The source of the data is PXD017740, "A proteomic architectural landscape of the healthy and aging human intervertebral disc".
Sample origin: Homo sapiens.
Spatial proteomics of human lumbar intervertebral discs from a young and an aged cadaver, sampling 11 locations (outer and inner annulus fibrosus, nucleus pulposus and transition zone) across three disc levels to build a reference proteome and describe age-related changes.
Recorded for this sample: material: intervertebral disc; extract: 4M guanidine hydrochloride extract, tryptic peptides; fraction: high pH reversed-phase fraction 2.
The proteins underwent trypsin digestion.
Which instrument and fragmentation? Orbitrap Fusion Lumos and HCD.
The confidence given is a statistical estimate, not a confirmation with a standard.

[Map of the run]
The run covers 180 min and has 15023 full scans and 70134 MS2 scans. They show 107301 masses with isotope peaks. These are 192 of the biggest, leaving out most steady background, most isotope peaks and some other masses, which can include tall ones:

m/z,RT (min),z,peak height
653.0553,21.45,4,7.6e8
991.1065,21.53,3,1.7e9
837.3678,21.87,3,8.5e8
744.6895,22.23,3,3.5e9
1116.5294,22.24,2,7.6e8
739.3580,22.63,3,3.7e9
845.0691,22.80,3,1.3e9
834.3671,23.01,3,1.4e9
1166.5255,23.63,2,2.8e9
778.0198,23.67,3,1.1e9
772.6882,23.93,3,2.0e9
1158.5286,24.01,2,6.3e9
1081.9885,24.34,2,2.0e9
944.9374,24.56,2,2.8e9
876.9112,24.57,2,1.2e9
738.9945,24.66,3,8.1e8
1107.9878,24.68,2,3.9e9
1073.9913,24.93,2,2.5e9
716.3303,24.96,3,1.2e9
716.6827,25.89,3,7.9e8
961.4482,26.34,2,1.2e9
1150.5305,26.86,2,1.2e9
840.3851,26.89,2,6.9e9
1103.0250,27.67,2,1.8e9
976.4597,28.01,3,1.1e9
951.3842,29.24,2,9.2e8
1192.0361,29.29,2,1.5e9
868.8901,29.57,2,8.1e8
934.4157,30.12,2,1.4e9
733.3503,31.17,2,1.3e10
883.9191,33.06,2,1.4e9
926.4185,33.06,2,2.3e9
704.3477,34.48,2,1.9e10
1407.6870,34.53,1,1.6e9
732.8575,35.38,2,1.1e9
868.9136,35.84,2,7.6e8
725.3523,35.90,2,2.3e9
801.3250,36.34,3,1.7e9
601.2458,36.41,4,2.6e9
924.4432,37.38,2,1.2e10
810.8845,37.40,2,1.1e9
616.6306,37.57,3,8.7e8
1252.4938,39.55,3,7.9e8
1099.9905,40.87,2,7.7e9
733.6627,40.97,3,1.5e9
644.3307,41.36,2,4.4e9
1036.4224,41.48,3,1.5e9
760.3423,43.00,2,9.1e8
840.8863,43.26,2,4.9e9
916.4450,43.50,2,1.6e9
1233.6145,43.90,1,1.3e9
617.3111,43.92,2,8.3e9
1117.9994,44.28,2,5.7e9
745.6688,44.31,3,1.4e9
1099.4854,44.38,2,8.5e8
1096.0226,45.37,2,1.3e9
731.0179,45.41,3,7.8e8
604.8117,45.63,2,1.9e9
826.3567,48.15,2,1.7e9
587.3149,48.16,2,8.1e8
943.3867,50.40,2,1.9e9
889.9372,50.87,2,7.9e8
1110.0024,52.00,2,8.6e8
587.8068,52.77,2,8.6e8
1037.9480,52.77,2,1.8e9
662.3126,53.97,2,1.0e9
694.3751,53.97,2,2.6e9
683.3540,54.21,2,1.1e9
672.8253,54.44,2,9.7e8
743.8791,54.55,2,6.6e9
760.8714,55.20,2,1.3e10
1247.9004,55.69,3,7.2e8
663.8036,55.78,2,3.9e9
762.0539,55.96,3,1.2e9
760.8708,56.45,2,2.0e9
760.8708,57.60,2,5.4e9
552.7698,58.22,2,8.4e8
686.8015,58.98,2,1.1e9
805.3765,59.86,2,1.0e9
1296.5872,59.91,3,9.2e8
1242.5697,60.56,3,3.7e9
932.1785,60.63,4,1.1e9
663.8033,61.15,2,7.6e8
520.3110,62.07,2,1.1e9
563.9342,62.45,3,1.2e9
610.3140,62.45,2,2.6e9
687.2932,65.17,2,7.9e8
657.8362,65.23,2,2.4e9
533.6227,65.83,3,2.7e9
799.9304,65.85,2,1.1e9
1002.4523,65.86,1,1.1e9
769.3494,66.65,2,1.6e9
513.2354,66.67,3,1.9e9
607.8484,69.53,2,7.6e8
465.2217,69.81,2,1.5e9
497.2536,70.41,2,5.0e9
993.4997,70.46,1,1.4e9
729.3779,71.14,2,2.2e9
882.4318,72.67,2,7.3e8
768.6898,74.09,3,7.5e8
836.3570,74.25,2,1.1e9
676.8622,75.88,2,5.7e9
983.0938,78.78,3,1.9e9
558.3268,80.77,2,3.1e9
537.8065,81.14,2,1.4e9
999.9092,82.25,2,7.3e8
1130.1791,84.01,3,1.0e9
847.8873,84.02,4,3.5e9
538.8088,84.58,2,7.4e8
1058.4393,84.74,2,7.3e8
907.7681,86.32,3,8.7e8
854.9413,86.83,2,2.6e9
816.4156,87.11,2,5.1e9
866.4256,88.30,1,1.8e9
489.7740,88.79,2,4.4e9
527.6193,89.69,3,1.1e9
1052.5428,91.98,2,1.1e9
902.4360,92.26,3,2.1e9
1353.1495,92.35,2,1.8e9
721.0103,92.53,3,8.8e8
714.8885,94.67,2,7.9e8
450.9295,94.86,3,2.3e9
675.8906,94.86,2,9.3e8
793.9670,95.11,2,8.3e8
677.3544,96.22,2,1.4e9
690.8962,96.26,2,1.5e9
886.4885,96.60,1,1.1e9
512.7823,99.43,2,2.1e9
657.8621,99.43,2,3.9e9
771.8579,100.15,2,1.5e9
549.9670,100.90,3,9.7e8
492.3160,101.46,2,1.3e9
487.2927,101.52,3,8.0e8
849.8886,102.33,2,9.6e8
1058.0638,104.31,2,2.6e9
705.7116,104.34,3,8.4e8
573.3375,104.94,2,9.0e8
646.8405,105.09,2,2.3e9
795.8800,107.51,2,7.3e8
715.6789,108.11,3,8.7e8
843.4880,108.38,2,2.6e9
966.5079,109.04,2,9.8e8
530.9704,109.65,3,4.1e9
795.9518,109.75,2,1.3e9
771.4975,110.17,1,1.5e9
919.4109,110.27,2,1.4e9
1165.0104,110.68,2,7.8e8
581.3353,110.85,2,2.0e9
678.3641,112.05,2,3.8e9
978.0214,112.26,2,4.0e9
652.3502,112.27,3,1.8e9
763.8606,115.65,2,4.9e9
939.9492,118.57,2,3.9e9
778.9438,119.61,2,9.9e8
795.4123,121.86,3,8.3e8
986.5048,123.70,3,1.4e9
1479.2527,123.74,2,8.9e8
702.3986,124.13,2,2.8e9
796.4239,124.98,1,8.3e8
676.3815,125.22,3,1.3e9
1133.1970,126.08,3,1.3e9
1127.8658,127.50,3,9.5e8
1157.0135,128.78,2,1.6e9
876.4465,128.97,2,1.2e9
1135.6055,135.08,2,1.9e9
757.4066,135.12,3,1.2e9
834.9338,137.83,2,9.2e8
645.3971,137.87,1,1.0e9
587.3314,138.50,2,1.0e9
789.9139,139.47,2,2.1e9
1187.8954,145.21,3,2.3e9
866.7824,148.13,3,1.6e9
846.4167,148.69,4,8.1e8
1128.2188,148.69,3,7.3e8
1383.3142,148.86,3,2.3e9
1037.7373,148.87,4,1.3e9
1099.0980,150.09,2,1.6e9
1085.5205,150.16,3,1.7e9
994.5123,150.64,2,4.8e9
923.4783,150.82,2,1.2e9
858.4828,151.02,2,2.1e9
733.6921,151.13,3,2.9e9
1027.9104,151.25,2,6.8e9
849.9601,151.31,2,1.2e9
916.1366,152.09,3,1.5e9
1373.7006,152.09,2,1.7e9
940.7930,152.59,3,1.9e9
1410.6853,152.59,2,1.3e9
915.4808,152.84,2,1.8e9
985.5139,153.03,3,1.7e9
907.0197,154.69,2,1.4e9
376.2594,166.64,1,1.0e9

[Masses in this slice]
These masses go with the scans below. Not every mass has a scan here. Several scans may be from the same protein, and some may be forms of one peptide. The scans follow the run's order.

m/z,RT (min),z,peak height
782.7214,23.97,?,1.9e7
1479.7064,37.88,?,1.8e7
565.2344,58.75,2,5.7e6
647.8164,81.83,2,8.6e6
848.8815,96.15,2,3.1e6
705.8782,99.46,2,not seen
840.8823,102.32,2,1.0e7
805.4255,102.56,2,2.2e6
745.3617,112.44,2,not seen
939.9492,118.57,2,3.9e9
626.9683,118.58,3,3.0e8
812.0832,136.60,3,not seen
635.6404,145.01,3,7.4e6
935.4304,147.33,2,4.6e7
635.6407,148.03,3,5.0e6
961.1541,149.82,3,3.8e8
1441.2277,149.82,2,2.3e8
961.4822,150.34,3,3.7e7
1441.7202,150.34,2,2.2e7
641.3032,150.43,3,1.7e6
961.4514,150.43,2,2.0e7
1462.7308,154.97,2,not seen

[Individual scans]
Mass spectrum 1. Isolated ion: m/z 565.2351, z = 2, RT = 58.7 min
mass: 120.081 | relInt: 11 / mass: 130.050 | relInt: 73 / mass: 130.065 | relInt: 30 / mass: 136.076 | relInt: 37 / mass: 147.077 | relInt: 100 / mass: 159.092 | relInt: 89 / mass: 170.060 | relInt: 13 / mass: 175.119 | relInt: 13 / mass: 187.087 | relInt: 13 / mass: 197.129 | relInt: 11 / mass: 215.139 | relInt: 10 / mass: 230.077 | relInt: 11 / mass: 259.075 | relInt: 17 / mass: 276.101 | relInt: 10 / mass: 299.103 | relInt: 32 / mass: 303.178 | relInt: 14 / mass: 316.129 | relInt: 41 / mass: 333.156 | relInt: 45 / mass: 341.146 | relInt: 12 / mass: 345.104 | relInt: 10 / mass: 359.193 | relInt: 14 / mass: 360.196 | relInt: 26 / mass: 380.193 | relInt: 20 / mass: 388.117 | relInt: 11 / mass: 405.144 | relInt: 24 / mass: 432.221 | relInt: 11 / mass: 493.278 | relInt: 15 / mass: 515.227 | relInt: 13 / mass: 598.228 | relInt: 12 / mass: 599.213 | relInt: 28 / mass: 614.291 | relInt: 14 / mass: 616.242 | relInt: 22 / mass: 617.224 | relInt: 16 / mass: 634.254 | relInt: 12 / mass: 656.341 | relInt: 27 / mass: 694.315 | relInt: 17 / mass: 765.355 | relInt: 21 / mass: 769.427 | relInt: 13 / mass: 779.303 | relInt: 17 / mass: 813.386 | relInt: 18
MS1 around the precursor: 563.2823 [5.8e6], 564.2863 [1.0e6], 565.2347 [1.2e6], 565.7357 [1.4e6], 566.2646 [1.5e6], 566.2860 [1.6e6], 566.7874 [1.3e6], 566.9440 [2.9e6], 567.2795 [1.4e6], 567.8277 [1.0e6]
Suggested sequence: QM[+15.9949]EQTYWQ (prob. 0.99)
Protein: Cartilage oligomeric matrix protein (COMP, P49747)
Peak assignments:
147.077	y1
333.156	y2
276.101	b2
405.144	b3
634.254	b5
130.050	y1-NH3
316.129	y2-NH3
259.075	b2-NH3
341.146	b3-CH4SO
388.117	b3-NH3
616.242	b5-H2O
617.224	b5-NH3
779.303	b6-H2O
136.076	Y immonium
159.092	W immonium

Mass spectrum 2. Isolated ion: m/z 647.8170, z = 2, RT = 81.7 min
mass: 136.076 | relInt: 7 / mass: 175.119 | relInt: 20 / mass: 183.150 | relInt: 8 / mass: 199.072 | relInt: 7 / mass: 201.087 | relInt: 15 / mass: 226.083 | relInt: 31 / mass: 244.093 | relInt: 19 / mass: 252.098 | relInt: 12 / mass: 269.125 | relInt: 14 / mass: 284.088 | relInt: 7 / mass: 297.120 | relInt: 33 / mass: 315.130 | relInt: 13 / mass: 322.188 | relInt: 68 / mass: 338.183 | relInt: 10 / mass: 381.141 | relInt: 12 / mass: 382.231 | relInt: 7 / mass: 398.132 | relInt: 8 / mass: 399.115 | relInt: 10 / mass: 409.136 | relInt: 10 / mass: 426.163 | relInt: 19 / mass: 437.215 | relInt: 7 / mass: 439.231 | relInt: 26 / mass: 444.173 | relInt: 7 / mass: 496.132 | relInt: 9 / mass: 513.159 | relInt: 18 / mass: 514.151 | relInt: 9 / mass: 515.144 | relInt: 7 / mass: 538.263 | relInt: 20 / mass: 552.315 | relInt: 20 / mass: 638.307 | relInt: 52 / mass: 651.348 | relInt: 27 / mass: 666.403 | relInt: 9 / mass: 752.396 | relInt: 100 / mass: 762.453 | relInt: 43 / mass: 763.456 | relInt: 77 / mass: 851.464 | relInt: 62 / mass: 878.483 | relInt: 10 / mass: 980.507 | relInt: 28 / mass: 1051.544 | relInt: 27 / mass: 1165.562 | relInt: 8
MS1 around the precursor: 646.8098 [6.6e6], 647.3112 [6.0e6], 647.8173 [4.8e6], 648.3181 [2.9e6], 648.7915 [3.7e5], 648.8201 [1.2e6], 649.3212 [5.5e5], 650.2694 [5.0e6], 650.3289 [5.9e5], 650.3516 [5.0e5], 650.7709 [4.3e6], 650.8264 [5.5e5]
Suggested sequence: ENAEVTLTDFR (prob. 0.99)
Protein: Cartilage oligomeric matrix protein (COMP, P49747) (or a close relative)
Peak assignments:
175.119	y1
322.188	y2
437.215	y3
538.263	y4
651.348	y5
752.396	y6
851.464	y7
980.507	y8
1051.544	y9
244.093	b2
315.130	b3
444.173	b4
226.083	b2-H2O
297.120	b3-H2O
426.163	b4-H2O
201.087	int(AE)

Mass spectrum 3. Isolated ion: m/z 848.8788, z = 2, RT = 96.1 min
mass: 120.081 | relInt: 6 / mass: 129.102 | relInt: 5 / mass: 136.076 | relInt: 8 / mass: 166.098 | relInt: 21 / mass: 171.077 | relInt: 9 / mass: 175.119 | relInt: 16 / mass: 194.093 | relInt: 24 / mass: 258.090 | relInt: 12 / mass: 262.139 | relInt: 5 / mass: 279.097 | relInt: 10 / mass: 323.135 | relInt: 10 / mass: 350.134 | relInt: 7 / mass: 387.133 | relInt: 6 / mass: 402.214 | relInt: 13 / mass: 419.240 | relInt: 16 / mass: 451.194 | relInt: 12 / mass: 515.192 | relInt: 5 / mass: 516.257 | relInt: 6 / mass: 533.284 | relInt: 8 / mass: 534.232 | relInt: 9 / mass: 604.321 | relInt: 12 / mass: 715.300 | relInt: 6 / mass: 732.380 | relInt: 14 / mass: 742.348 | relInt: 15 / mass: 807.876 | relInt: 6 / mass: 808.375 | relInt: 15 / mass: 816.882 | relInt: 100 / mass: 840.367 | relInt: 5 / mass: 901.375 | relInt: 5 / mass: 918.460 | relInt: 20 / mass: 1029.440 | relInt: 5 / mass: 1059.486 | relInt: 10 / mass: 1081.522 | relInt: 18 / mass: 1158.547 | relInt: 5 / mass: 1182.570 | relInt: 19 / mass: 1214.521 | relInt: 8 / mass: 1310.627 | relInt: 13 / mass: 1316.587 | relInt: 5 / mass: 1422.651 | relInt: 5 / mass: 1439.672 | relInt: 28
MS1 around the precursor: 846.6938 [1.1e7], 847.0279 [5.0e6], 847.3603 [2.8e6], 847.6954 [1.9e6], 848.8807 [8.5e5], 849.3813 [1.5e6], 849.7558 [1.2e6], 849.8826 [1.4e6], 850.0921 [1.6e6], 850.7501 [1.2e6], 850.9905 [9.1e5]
Suggested sequence: QM[+15.9949]E[-18.0106]QTYWQANPFR (prob. 0.30)
Protein: Cartilage oligomeric matrix protein (COMP, P49747), if the peptide is right
Peak assignments:
175.119	y1
419.240	y3
533.284	y4
604.321	y5
732.380	y6
918.460	y7
1081.522	y8
1182.570	y9
1310.627	y10
387.133	b3
515.192	b4
402.214	y3-NH3
516.257	y4-NH3
258.090	b2-H2O
323.135	b3-CH4SO
451.194	b4-CH4SO
715.300	b6-CH4SO
1029.440	b8-CH4SO
1214.521	b10-CH4SO
816.882	precursor-CH4SO^2
840.367	precursor-NH3^2
120.081	F immonium
136.076	Y immonium

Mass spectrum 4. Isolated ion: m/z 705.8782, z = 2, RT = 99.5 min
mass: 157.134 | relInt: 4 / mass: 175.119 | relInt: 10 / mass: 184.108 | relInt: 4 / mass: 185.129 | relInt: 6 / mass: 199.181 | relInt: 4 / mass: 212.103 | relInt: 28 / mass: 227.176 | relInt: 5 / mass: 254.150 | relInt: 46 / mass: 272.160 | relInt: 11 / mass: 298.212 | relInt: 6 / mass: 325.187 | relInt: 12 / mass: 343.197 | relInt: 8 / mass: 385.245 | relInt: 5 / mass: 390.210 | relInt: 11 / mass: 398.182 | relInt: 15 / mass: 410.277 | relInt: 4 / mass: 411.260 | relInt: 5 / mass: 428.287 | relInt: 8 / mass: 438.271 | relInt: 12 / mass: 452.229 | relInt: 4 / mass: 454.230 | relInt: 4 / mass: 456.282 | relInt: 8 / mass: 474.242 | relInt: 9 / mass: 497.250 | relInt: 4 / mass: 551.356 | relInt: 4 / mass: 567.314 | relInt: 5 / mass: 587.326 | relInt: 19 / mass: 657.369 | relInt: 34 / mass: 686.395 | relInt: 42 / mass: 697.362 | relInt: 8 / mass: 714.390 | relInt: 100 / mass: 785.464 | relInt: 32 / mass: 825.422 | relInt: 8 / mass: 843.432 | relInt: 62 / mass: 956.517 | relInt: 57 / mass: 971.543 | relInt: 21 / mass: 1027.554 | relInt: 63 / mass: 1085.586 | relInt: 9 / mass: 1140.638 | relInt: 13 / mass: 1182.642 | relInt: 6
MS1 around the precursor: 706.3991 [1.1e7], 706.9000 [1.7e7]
Suggested sequence: IDPNWVVLNQGR (prob. 0.99)
Protein: Cartilage oligomeric matrix protein (COMP, P49747)
Peak assignments:
175.119	y1
474.242	y4
587.326	y5
686.395	y6
785.464	y7
971.543	y8
1085.586	y9
1182.642	y10
697.362	precursor-NH3^2
398.182	int(PNW)
497.250	int(PNWV)

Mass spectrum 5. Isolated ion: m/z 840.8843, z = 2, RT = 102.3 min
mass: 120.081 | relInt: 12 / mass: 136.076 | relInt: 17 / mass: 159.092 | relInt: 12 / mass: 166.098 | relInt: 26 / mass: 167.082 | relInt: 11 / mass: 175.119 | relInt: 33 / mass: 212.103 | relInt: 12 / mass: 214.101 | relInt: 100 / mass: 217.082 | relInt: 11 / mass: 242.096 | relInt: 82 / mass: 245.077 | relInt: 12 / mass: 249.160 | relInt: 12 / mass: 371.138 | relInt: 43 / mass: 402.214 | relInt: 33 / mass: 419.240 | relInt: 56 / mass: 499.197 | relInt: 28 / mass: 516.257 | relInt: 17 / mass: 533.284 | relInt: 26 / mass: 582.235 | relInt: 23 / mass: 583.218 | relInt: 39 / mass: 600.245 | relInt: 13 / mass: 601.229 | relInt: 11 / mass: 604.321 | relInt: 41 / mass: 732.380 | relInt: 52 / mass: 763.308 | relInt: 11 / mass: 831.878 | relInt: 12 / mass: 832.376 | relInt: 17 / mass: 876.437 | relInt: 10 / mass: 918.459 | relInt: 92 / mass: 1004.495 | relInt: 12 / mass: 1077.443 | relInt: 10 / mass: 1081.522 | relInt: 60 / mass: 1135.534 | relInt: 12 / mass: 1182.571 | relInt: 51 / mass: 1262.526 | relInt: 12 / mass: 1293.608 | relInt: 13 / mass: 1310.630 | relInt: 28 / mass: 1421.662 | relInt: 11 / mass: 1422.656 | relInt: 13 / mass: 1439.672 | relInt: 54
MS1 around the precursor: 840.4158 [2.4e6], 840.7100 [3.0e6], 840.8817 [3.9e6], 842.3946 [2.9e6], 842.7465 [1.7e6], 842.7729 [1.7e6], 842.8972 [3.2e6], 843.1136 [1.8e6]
Suggested sequence: QME[-18.0106]QTYWQANPFR (prob. 0.50)
Protein: Cartilage oligomeric matrix protein (COMP, P49747), if the peptide is right
Peak assignments:
175.119	y1
419.240	y3
533.284	y4
604.321	y5
732.380	y6
918.459	y7
1081.522	y8
1182.571	y9
1310.630	y10
1421.662	y11
371.138	b3
499.197	b4
600.245	b5
763.308	b6
1077.443	b8
1262.526	b10
402.214	y3-NH3
516.257	y4-NH3
1293.608	y10-NH3
242.096	b2-H2O
582.235	b5-H2O
583.218	b5-NH3
831.878	precursor-H2O^2
832.376	precursor-NH3^2
212.103	int(NP)
120.081	F immonium
136.076	Y immonium
159.092	W immonium
1422.656	y11 isotope

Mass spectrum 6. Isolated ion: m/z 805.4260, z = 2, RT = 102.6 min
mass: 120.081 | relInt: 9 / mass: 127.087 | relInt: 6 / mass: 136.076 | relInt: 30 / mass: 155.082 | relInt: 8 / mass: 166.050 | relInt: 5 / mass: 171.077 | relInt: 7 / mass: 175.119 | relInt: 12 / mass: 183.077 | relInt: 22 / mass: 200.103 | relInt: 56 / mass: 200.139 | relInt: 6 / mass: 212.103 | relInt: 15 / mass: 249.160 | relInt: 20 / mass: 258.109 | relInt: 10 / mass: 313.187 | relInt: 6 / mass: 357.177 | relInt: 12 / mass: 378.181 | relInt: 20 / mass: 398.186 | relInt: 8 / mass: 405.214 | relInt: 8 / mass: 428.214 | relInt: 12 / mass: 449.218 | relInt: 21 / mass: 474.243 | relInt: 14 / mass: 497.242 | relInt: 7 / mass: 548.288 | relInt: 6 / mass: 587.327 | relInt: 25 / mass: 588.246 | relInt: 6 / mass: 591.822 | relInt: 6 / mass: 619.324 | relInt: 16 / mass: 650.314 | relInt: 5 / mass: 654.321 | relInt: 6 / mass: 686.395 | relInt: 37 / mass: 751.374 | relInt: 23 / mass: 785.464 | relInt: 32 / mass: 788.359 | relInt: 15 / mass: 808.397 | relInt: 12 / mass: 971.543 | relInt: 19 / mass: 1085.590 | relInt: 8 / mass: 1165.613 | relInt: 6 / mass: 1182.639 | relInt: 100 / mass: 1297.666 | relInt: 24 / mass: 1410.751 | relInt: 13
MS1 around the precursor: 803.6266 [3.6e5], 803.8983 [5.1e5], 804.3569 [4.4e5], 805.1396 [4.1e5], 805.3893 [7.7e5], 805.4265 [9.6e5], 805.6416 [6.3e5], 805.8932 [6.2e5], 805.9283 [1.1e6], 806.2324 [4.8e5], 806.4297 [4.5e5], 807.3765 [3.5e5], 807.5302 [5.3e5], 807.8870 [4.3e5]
Against scan 4, the neutral mass is about 199.10 Da heavier. Shared peaks include that scan's y1, y4, y5, y6, y7, y8, y9 and y10.
Suggested sequence: AQIDPNWVVLNQGR (prob. 0.99)
Protein: Cartilage oligomeric matrix protein (COMP, P49747)
Peak assignments:
175.119	y1
474.243	y4
587.327	y5
686.395	y6
785.464	y7
971.543	y8
1085.590	y9
1182.639	y10
591.822	y10^2
1297.666	y11
1410.751	y12
200.103	b2
313.187	b3
428.214	b4
1165.613	y10-NH3
183.077	b2-NH3
212.103	int(PN)
357.177	int(QID)
398.186	int(PNW)

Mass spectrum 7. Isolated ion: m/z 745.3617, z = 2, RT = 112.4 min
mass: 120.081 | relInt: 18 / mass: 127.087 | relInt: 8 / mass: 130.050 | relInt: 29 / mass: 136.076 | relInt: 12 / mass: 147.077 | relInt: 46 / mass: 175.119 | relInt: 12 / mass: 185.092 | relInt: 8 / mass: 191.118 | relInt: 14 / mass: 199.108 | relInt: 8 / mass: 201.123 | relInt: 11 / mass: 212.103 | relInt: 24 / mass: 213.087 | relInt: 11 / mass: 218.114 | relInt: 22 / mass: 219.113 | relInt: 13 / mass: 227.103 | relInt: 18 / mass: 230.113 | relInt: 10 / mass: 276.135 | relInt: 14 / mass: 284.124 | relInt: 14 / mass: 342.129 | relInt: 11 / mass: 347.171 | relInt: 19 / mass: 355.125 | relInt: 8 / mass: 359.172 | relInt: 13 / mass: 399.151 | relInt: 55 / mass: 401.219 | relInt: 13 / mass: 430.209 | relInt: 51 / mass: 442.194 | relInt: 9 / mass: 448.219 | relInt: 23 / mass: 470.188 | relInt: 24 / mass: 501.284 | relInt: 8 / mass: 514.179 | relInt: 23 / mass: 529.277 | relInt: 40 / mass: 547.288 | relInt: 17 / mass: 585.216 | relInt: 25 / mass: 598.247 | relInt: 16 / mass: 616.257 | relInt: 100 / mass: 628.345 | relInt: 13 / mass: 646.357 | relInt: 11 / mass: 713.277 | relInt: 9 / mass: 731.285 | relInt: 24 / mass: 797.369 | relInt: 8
Suggested sequence: AFQTVVLDPEGDAQ (prob. 0.99)
Protein: Cartilage oligomeric matrix protein (COMP, P49747)
Peak assignments:
147.077	y1
218.114	y2
616.257	y6
731.285	y7
219.113	b2
347.171	b3
448.219	b4
547.288	b5
646.357	b6
130.050	y1-NH3
598.247	y6-H2O
713.277	y7-H2O
430.209	b4-H2O
529.277	b5-H2O
628.345	b6-H2O
191.118	a2
185.092	int(DP-CO)
199.108	int(PE-CO)
201.123	int(TV)
212.103	int(QT-H2O)
213.087	int(DP)
227.103	int(PE)
230.113	int(QT)
276.135	int(FQ)
284.124	int(PEG)
342.129	int(DPE)
399.151	int(DPEG)
470.188	int(PEGDA)
120.081	F immonium

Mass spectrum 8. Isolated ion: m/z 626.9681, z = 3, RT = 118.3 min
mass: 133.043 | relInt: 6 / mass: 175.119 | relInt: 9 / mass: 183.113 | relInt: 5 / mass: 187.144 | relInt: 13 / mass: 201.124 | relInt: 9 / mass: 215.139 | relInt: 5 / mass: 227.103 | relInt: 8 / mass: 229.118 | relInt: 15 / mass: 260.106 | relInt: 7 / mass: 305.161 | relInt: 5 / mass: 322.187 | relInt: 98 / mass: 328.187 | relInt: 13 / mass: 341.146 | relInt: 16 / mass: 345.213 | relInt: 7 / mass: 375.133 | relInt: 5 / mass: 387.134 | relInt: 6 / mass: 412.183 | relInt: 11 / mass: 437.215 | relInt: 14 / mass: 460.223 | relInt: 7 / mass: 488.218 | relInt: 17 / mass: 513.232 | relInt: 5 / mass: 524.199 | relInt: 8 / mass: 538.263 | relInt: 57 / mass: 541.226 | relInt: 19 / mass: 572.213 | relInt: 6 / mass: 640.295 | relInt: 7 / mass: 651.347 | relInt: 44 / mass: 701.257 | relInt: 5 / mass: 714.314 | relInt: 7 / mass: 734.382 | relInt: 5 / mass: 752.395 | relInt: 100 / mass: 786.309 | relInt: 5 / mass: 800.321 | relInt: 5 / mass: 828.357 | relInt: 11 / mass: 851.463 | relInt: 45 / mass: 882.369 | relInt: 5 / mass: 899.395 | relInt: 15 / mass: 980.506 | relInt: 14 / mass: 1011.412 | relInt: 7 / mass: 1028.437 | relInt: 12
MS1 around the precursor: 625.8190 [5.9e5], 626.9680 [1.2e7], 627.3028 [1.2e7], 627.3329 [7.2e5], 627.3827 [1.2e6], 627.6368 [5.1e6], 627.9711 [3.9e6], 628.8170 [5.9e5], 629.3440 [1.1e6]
Against scan 2, this peptide measures about 584.26 Da heavier. Shared peaks include that scan's y1, y2, y3, y4, y5, y6, y7 and y8. Moved by the same mass: scan 2's b2 to 828.357 (b7 here), b3 to 899.395 (b8 here), b4 to 1028.437 (b9 here).
Suggested sequence: IDVC[+57.0215]PENAEVTLTDFR (prob. 0.99)
Protein: Cartilage oligomeric matrix protein (COMP, P49747) (or a close relative)
Peak assignments:
175.119	y1
322.187	y2
437.215	y3
538.263	y4
651.347	y5
752.395	y6
851.463	y7
980.506	y8
229.118	b2
328.187	b3
488.218	b4
714.314	b6
828.357	b7
899.395	b8
1028.437	b9
305.161	y2-NH3
734.382	y6-H2O
882.369	b8-NH3
1011.412	b9-NH3
201.124	a2
460.223	a4
187.144	int(TL-CO)
215.139	int(TL)
227.103	int(PE)
260.106	int(VC[+57.0215])
341.146	int(PEN)
375.133	int(DVC[+57.0215])
387.134	int(C[+57.0215]PE)
412.183	int(PENA)
541.226	int(PENAE)
640.295	int(PENAEV)
133.043	C(cam) immonium

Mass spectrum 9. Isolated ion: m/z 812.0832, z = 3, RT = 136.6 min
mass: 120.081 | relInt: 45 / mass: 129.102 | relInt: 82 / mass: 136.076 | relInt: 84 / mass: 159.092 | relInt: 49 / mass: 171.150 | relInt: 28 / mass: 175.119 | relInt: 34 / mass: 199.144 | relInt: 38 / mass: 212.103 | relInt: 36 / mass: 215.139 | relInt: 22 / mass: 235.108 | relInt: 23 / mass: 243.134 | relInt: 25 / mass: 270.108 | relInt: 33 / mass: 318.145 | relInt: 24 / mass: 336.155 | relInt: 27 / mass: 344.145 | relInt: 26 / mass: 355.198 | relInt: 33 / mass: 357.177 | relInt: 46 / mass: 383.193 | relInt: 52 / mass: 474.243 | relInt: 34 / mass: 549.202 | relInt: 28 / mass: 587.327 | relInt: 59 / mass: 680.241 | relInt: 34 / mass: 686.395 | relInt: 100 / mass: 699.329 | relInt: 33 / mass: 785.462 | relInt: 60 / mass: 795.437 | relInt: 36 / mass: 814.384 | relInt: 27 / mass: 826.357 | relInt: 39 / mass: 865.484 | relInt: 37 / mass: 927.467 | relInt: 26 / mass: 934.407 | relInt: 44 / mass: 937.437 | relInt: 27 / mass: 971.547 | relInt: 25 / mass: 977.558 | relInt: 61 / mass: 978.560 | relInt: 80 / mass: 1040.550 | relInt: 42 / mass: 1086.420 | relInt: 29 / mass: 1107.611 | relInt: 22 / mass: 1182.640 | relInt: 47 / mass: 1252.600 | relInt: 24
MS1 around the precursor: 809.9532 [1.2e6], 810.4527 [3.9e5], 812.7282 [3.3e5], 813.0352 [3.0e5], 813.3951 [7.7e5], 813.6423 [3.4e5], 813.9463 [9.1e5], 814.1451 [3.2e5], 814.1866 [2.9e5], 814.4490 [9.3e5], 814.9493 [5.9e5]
Against scan 6, the neutral mass is about 824.39 Da heavier. Recurring here: scan 6's y1, y4, y5, y6, y7, y8 and y10. Moved by the same mass: scan 6's b4 to 1252.600 (b12 here).
Suggested sequence: VVLDPEGDAQIDPNWVVLNQGR (prob. 0.90)
Protein: Cartilage oligomeric matrix protein (COMP, P49747)
Peak assignments:
175.119	y1
474.243	y4
587.327	y5
686.395	y6
785.462	y7
971.547	y8
1182.640	y10
199.144	b2
1252.600	b12
171.150	a2
357.177	int(QID)
159.092	W immonium

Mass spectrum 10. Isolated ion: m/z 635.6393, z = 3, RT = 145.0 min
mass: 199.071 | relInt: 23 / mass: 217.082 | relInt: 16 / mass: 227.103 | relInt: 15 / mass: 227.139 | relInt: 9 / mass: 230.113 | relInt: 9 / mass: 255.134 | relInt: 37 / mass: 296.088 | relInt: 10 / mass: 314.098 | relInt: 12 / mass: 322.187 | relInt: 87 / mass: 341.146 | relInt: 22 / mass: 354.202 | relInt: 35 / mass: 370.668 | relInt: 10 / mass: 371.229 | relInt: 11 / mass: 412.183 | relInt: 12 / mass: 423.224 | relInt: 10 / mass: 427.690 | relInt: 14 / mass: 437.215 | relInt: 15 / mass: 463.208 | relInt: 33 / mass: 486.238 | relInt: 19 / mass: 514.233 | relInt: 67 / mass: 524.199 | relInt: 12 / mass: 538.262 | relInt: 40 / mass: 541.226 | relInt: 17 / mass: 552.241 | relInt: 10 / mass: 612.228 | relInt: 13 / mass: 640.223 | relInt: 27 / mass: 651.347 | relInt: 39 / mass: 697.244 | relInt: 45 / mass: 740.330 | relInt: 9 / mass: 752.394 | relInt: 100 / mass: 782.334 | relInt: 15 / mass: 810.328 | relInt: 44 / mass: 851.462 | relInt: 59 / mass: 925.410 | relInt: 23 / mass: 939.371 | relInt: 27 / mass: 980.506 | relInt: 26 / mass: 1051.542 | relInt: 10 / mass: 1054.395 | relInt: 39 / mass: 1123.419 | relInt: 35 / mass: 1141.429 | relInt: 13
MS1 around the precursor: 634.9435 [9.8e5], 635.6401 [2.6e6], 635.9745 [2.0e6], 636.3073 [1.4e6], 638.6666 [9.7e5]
Against scan 8, this peptide measures about 26.01 Da heavier. Shared peaks include that scan's y2, y3, y4, y5, y6, y7 and y8. Shifted by that mass: that scan's b2 to 255.134, b3 to 354.202, b4 to 514.233, b6 to 740.330, b8 to 925.410.
Suggested sequence: [+26.0157]-IDVC[+57.0215]PENAEVTLTDFR (prob. 0.85)
Protein: Cartilage oligomeric matrix protein (COMP, P49747) (or a close relative)
Peak assignments:
322.187	y2
437.215	y3
538.262	y4
651.347	y5
752.394	y6
851.462	y7
980.506	y8
1051.542	y9
255.134	b2
354.202	b3
514.233	b4
740.330	b6
925.410	b8
227.139	a2
486.238	a4
199.071	int(TD-H2O)
217.082	int(TD)
227.103	int(PE)
341.146	int(PEN)
412.183	int(PENA)
541.226	int(PENAE)

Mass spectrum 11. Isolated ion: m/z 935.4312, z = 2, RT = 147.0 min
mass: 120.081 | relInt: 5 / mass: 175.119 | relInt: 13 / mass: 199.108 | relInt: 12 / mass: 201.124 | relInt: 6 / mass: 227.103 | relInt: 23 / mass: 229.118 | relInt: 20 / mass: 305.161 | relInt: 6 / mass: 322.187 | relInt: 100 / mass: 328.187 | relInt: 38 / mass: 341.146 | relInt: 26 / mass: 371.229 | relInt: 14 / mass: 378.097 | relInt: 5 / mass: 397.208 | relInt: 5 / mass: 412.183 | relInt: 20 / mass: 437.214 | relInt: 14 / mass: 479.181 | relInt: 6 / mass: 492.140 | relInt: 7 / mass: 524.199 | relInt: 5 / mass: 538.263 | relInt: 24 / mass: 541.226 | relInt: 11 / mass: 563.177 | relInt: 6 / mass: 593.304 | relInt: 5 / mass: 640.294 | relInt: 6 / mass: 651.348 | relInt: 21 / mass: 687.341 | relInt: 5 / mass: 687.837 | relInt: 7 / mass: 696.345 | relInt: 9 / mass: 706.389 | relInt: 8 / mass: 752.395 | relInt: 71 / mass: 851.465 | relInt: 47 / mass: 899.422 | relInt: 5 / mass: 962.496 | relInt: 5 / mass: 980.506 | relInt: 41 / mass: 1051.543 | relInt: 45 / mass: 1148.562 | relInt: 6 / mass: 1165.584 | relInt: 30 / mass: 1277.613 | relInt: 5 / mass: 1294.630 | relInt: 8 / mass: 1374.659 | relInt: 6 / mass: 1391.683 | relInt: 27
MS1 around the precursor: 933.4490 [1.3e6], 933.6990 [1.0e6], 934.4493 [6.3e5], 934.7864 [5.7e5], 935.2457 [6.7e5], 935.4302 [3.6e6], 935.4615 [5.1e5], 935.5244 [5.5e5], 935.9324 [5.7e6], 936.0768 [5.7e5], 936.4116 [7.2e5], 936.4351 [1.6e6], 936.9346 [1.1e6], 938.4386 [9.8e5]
Relative to scan 8, this peptide measures about 9.03 Da lighter. Recurring here: that scan's y1, y2, y3, y4, y5, y6, y7 and y8. Moved by the same mass: that scan's b4 to 479.181.
Suggested sequence: IDVC[+47.9847]PENAEVTLTDFR (prob. 0.90)
Protein: Cartilage oligomeric matrix protein (COMP, P49747) (or a close relative)
Peak assignments:
175.119	y1
322.187	y2
437.214	y3
538.263	y4
651.348	y5
752.395	y6
851.465	y7
980.506	y8
1051.543	y9
1165.584	y10
1294.630	y11
1391.683	y12
696.345	y12^2
229.118	b2
328.187	b3
479.181	b4
305.161	y2-NH3
962.496	y8-H2O
1148.562	y10-NH3
1277.613	y11-NH3
1374.659	y12-NH3
687.341	y12-H2O^2
687.837	y12-NH3^2
201.124	a2
199.108	int(PE-CO)
227.103	int(PE)
341.146	int(PEN)
378.097	int(C[+47.9847]PE)
412.183	int(PENA)
492.140	int(C[+47.9847]PEN)
541.226	int(PENAE)
640.294	int(PENAEV)
120.081	F immonium

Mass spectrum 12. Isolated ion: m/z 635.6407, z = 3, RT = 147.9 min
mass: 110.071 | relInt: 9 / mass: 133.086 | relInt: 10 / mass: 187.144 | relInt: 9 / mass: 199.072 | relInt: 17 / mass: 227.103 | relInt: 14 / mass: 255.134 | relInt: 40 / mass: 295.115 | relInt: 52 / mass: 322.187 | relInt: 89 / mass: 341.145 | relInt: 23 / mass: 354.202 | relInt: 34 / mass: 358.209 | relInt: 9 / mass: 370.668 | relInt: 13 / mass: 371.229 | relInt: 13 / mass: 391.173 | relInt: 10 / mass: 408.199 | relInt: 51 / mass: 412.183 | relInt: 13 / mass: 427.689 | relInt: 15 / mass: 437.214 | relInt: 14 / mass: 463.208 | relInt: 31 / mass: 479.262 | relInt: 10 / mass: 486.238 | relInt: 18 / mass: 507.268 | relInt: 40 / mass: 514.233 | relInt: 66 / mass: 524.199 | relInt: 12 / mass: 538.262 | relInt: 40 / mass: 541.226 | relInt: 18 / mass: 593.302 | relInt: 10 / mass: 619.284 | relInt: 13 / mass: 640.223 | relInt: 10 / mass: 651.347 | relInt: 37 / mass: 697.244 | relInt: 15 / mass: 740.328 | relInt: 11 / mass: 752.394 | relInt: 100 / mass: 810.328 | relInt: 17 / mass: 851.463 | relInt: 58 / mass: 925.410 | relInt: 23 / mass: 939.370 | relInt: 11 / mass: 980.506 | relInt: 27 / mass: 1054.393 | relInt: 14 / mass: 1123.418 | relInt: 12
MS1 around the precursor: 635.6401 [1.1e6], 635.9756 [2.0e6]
The same precursor as scan 10, but 3 min later. The peaks in common include that scan's b8, y2, y3, y4, y5, y6, y7 and y8.
Suggested sequence: [+26.0157]-IDVC[+57.0215]PENAEVTLTDFR (prob. 0.85)
Protein: Cartilage oligomeric matrix protein (COMP, P49747) (or a close relative)
Peak assignments:
322.187	y2
437.214	y3
538.262	y4
651.347	y5
752.394	y6
851.463	y7
980.506	y8
255.134	b2
354.202	b3
514.233	b4
740.328	b6
925.410	b8
486.238	a4
227.103	int(PE)
341.145	int(PEN)
412.183	int(PENA)
541.226	int(PENAE)

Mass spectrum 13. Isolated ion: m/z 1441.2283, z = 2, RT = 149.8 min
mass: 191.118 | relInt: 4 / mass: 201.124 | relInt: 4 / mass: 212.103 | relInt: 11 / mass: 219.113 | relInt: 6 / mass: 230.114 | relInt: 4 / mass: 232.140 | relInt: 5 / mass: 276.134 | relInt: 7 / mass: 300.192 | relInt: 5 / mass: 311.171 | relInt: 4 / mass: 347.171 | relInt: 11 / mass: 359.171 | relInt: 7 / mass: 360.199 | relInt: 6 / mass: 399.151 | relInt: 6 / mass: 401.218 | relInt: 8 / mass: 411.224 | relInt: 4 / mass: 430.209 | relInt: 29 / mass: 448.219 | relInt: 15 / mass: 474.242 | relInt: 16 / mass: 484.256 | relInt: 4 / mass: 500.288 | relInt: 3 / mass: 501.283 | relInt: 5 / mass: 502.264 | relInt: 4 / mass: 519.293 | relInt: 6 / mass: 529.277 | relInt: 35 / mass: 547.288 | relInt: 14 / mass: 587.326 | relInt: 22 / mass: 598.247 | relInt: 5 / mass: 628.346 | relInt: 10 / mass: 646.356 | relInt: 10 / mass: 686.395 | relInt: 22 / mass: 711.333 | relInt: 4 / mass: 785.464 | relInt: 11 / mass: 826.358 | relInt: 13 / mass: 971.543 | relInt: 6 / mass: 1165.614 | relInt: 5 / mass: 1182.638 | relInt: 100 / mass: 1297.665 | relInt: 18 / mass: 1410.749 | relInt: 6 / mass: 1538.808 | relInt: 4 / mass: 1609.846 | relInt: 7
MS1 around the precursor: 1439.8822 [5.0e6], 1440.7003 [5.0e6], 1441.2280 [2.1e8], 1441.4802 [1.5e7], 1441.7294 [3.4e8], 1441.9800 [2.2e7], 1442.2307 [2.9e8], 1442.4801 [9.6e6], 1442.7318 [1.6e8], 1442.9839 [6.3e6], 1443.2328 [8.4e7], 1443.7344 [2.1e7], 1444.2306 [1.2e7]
Compared with scan 9, this peptide measures about 447.21 Da heavier. The peaks in common include that scan's y4, y5, y6, y7, y8 and y10. Shifted by that mass: scan 9's b2 to 646.356 (b6 here).
Suggested sequence: AFQTVVLDPEGDAQIDPNWVVLNQGR (prob. 0.99)
Protein: Cartilage oligomeric matrix protein (COMP, P49747)
Peak assignments:
232.140	y2
360.199	y3
474.242	y4
587.326	y5
686.395	y6
785.464	y7
971.543	y8
1182.638	y10
1297.665	y11
1410.749	y12
1538.808	y13
1609.846	y14
219.113	b2
347.171	b3
448.219	b4
547.288	b5
646.356	b6
1165.614	y10-NH3
430.209	b4-H2O
529.277	b5-H2O
628.346	b6-H2O
191.118	a2
519.293	a5
201.124	int(TV)
212.103	int(PN)
230.114	int(QT)
276.134	int(FQ)
300.192	int(TVV)
399.151	int(DPEG)
598.247	int(PEGDAQ)

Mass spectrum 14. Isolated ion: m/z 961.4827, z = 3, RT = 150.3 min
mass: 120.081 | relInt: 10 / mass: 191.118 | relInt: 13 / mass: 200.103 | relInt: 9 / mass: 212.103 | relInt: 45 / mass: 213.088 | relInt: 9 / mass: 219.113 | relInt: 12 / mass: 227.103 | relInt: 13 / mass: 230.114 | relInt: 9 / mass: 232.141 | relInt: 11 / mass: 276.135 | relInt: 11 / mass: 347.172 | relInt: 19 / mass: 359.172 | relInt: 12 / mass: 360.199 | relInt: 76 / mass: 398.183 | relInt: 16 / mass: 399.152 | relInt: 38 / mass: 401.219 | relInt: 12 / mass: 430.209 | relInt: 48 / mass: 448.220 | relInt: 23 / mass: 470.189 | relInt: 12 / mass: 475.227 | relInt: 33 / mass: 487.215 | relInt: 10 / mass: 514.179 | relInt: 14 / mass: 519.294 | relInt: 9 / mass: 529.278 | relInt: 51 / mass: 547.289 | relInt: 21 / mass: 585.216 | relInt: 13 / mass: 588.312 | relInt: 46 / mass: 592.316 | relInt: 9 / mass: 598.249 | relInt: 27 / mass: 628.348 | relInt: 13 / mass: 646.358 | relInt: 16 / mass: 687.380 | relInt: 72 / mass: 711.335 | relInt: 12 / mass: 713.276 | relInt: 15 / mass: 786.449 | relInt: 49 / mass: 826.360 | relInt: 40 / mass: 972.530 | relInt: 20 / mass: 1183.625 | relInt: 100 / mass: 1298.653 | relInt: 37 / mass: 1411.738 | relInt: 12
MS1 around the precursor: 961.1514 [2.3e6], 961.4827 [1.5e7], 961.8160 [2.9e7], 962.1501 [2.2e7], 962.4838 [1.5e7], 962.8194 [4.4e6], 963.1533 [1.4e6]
Against scan 13, the neutral mass is about 0.98 Da heavier. Recurring here: that scan's b2, b3, b4, b5, b6, y2 and y3. Moved by the same mass: that scan's y4 to 475.227, y5 to 588.312, y6 to 687.380, y7 to 786.449, y8 to 972.530.
Suggested sequence: AFQTVVLDPEGDAQIDPNWVVLN[+0.9840]QGR (prob. 0.98)
Protein: Cartilage oligomeric matrix protein (COMP, P49747)
Peak assignments:
232.141	y2
360.199	y3
475.227	y4
588.312	y5
687.380	y6
786.449	y7
972.530	y8
1183.625	y10
592.316	y10^2
1298.653	y11
1411.738	y12
219.113	b2
347.172	b3
448.220	b4
547.289	b5
646.358	b6
430.209	b4-H2O
529.278	b5-H2O
628.348	b6-H2O
191.118	a2
519.294	a5
200.103	int(AQ)
212.103	int(PN)
213.088	int(DP)
227.103	int(PE)
230.114	int(QT)
276.135	int(FQ)
398.183	int(PNW)
399.152	int(DPEG)
470.189	int(PEGDA)
598.249	int(PEGDAQ)
120.081	F immonium

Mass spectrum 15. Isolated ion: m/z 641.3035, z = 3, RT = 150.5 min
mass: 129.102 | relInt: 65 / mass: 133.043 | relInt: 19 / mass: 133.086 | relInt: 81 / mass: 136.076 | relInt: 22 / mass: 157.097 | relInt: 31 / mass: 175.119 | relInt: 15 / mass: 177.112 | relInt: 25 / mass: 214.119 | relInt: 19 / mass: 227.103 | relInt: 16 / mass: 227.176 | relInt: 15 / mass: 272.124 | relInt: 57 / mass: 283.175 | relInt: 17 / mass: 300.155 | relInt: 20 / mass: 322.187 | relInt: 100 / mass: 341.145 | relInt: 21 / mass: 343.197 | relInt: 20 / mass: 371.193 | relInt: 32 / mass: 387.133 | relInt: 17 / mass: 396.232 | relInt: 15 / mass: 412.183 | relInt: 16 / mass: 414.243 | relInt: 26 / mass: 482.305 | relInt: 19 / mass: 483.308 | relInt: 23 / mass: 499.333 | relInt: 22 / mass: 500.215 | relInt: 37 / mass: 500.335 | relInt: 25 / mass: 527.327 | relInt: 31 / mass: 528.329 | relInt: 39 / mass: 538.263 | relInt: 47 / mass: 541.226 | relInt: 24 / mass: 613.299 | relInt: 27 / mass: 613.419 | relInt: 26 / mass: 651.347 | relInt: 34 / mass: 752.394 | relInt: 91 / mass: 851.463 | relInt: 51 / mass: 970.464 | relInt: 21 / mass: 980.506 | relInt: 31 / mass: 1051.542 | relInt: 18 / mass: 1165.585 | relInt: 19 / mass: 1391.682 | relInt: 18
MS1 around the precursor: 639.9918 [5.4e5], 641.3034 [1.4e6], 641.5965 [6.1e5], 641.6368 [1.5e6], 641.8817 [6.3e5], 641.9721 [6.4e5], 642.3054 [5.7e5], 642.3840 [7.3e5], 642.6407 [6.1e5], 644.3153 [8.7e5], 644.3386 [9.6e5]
Compared with scan 8, the neutral mass is about 43.01 Da heavier. Recurring here: scan 8's y1, y2, y4, y5, y6, y7 and y8. Moved by the same mass: that scan's b2 to 272.124, b3 to 371.193.
Suggested sequence: [+43.0058]-IDVC[+57.0215]PENAEVTLTDFR (prob. 0.85)
Protein: Cartilage oligomeric matrix protein (COMP, P49747) (or a close relative)
Peak assignments:
175.119	y1
322.187	y2
538.263	y4
651.347	y5
752.394	y6
851.463	y7
980.506	y8
1051.542	y9
1165.585	y10
1391.682	y12
157.097	b1
272.124	b2
371.193	b3
129.102	a1
343.197	a3
227.103	int(PE)
300.155	int(AEV)
341.145	int(PEN)
387.133	int(C[+57.0215]PE)
412.183	int(PENA)
541.226	int(PENAE)
133.043	C(cam) immonium

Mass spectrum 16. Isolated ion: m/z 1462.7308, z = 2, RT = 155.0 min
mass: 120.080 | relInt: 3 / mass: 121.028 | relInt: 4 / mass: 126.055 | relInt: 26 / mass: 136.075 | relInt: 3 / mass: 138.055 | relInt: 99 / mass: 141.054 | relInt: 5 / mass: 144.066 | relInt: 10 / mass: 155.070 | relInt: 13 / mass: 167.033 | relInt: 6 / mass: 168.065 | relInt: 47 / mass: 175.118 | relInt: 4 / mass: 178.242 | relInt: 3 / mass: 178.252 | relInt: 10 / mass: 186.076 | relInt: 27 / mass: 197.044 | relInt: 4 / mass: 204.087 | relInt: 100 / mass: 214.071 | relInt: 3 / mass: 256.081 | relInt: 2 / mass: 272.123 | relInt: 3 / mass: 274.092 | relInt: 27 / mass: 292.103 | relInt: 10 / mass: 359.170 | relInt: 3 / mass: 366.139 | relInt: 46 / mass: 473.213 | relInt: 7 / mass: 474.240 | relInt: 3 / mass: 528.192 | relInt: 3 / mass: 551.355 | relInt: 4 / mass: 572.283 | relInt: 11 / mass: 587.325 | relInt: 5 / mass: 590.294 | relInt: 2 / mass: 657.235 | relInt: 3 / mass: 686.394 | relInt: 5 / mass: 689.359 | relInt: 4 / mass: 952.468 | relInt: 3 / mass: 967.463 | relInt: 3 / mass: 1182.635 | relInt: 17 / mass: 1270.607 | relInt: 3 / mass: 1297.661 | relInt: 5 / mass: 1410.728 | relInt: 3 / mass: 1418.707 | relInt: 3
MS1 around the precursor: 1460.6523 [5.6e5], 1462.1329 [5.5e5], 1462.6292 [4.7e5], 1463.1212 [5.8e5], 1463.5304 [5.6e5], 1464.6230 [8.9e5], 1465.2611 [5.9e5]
Suggested sequence: [+43.0058]-AFQTVVLDPEGDAQIDPNWVVLNQGR (prob. 0.35)
Protein: Cartilage oligomeric matrix protein (COMP, P49747), if the peptide is right
Peak assignments:
175.118	y1
474.240	y4
587.325	y5
686.394	y6
1182.635	y10
1297.661	y11
590.294	b5
689.359	b6
473.213	b4-H2O
572.283	b5-H2O
120.080	F immonium

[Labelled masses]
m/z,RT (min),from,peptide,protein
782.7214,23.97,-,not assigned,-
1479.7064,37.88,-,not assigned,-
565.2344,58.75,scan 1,QM[+15.9949]EQTYWQ,COMP
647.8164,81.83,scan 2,ENAEVTLTDFR,COMP (or a close relative)
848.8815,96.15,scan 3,QM[+15.9949]E[-18.0106]QTYWQANPFR (only a guess),"COMP, if the peptide is right"
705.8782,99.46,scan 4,IDPNWVVLNQGR,COMP
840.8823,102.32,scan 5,QME[-18.0106]QTYWQANPFR (uncertain),"COMP, if the peptide is right"
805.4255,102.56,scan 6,AQIDPNWVVLNQGR,COMP
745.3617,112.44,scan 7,AFQTVVLDPEGDAQ,COMP
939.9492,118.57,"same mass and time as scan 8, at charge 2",IDVC[+57.0215]PENAEVTLTDFR,COMP (or a close relative)
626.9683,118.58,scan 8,IDVC[+57.0215]PENAEVTLTDFR,COMP (or a close relative)
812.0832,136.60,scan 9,VVLDPEGDAQIDPNWVVLNQGR,COMP
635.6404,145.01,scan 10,[+26.0157]-IDVC[+57.0215]PENAEVTLTDFR,COMP (or a close relative)
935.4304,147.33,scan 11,IDVC[+47.9847]PENAEVTLTDFR,COMP (or a close relative)
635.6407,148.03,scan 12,[+26.0157]-IDVC[+57.0215]PENAEVTLTDFR,COMP (or a close relative)
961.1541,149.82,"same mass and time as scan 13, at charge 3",AFQTVVLDPEGDAQIDPNWVVLNQGR,COMP
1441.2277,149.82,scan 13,AFQTVVLDPEGDAQIDPNWVVLNQGR,COMP
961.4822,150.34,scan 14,AFQTVVLDPEGDAQIDPNWVVLN[+0.9840]QGR,COMP
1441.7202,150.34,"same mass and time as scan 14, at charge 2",AFQTVVLDPEGDAQIDPNWVVLN[+0.9840]QGR,COMP
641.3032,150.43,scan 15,[+43.0058]-IDVC[+57.0215]PENAEVTLTDFR,COMP (or a close relative)
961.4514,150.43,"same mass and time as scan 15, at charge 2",[+43.0058]-IDVC[+57.0215]PENAEVTLTDFR,COMP (or a close relative)
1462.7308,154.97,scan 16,[+43.0058]-AFQTVVLDPEGDAQIDPNWVVLNQGR (only a guess),"COMP, if the peptide is right"

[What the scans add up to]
- Scans 1, 2, 4, 6, 7, 8, 9, 10, 11, 12, 13, 14 and 15: 8 peptides of Cartilage oligomeric matrix protein (COMP, P49747). These scans cover residues 517-558 and 616-623 of its 757 residues. 2 of the peptides could also come from a close relative. Scans 3, 5 and 16 may belong here too.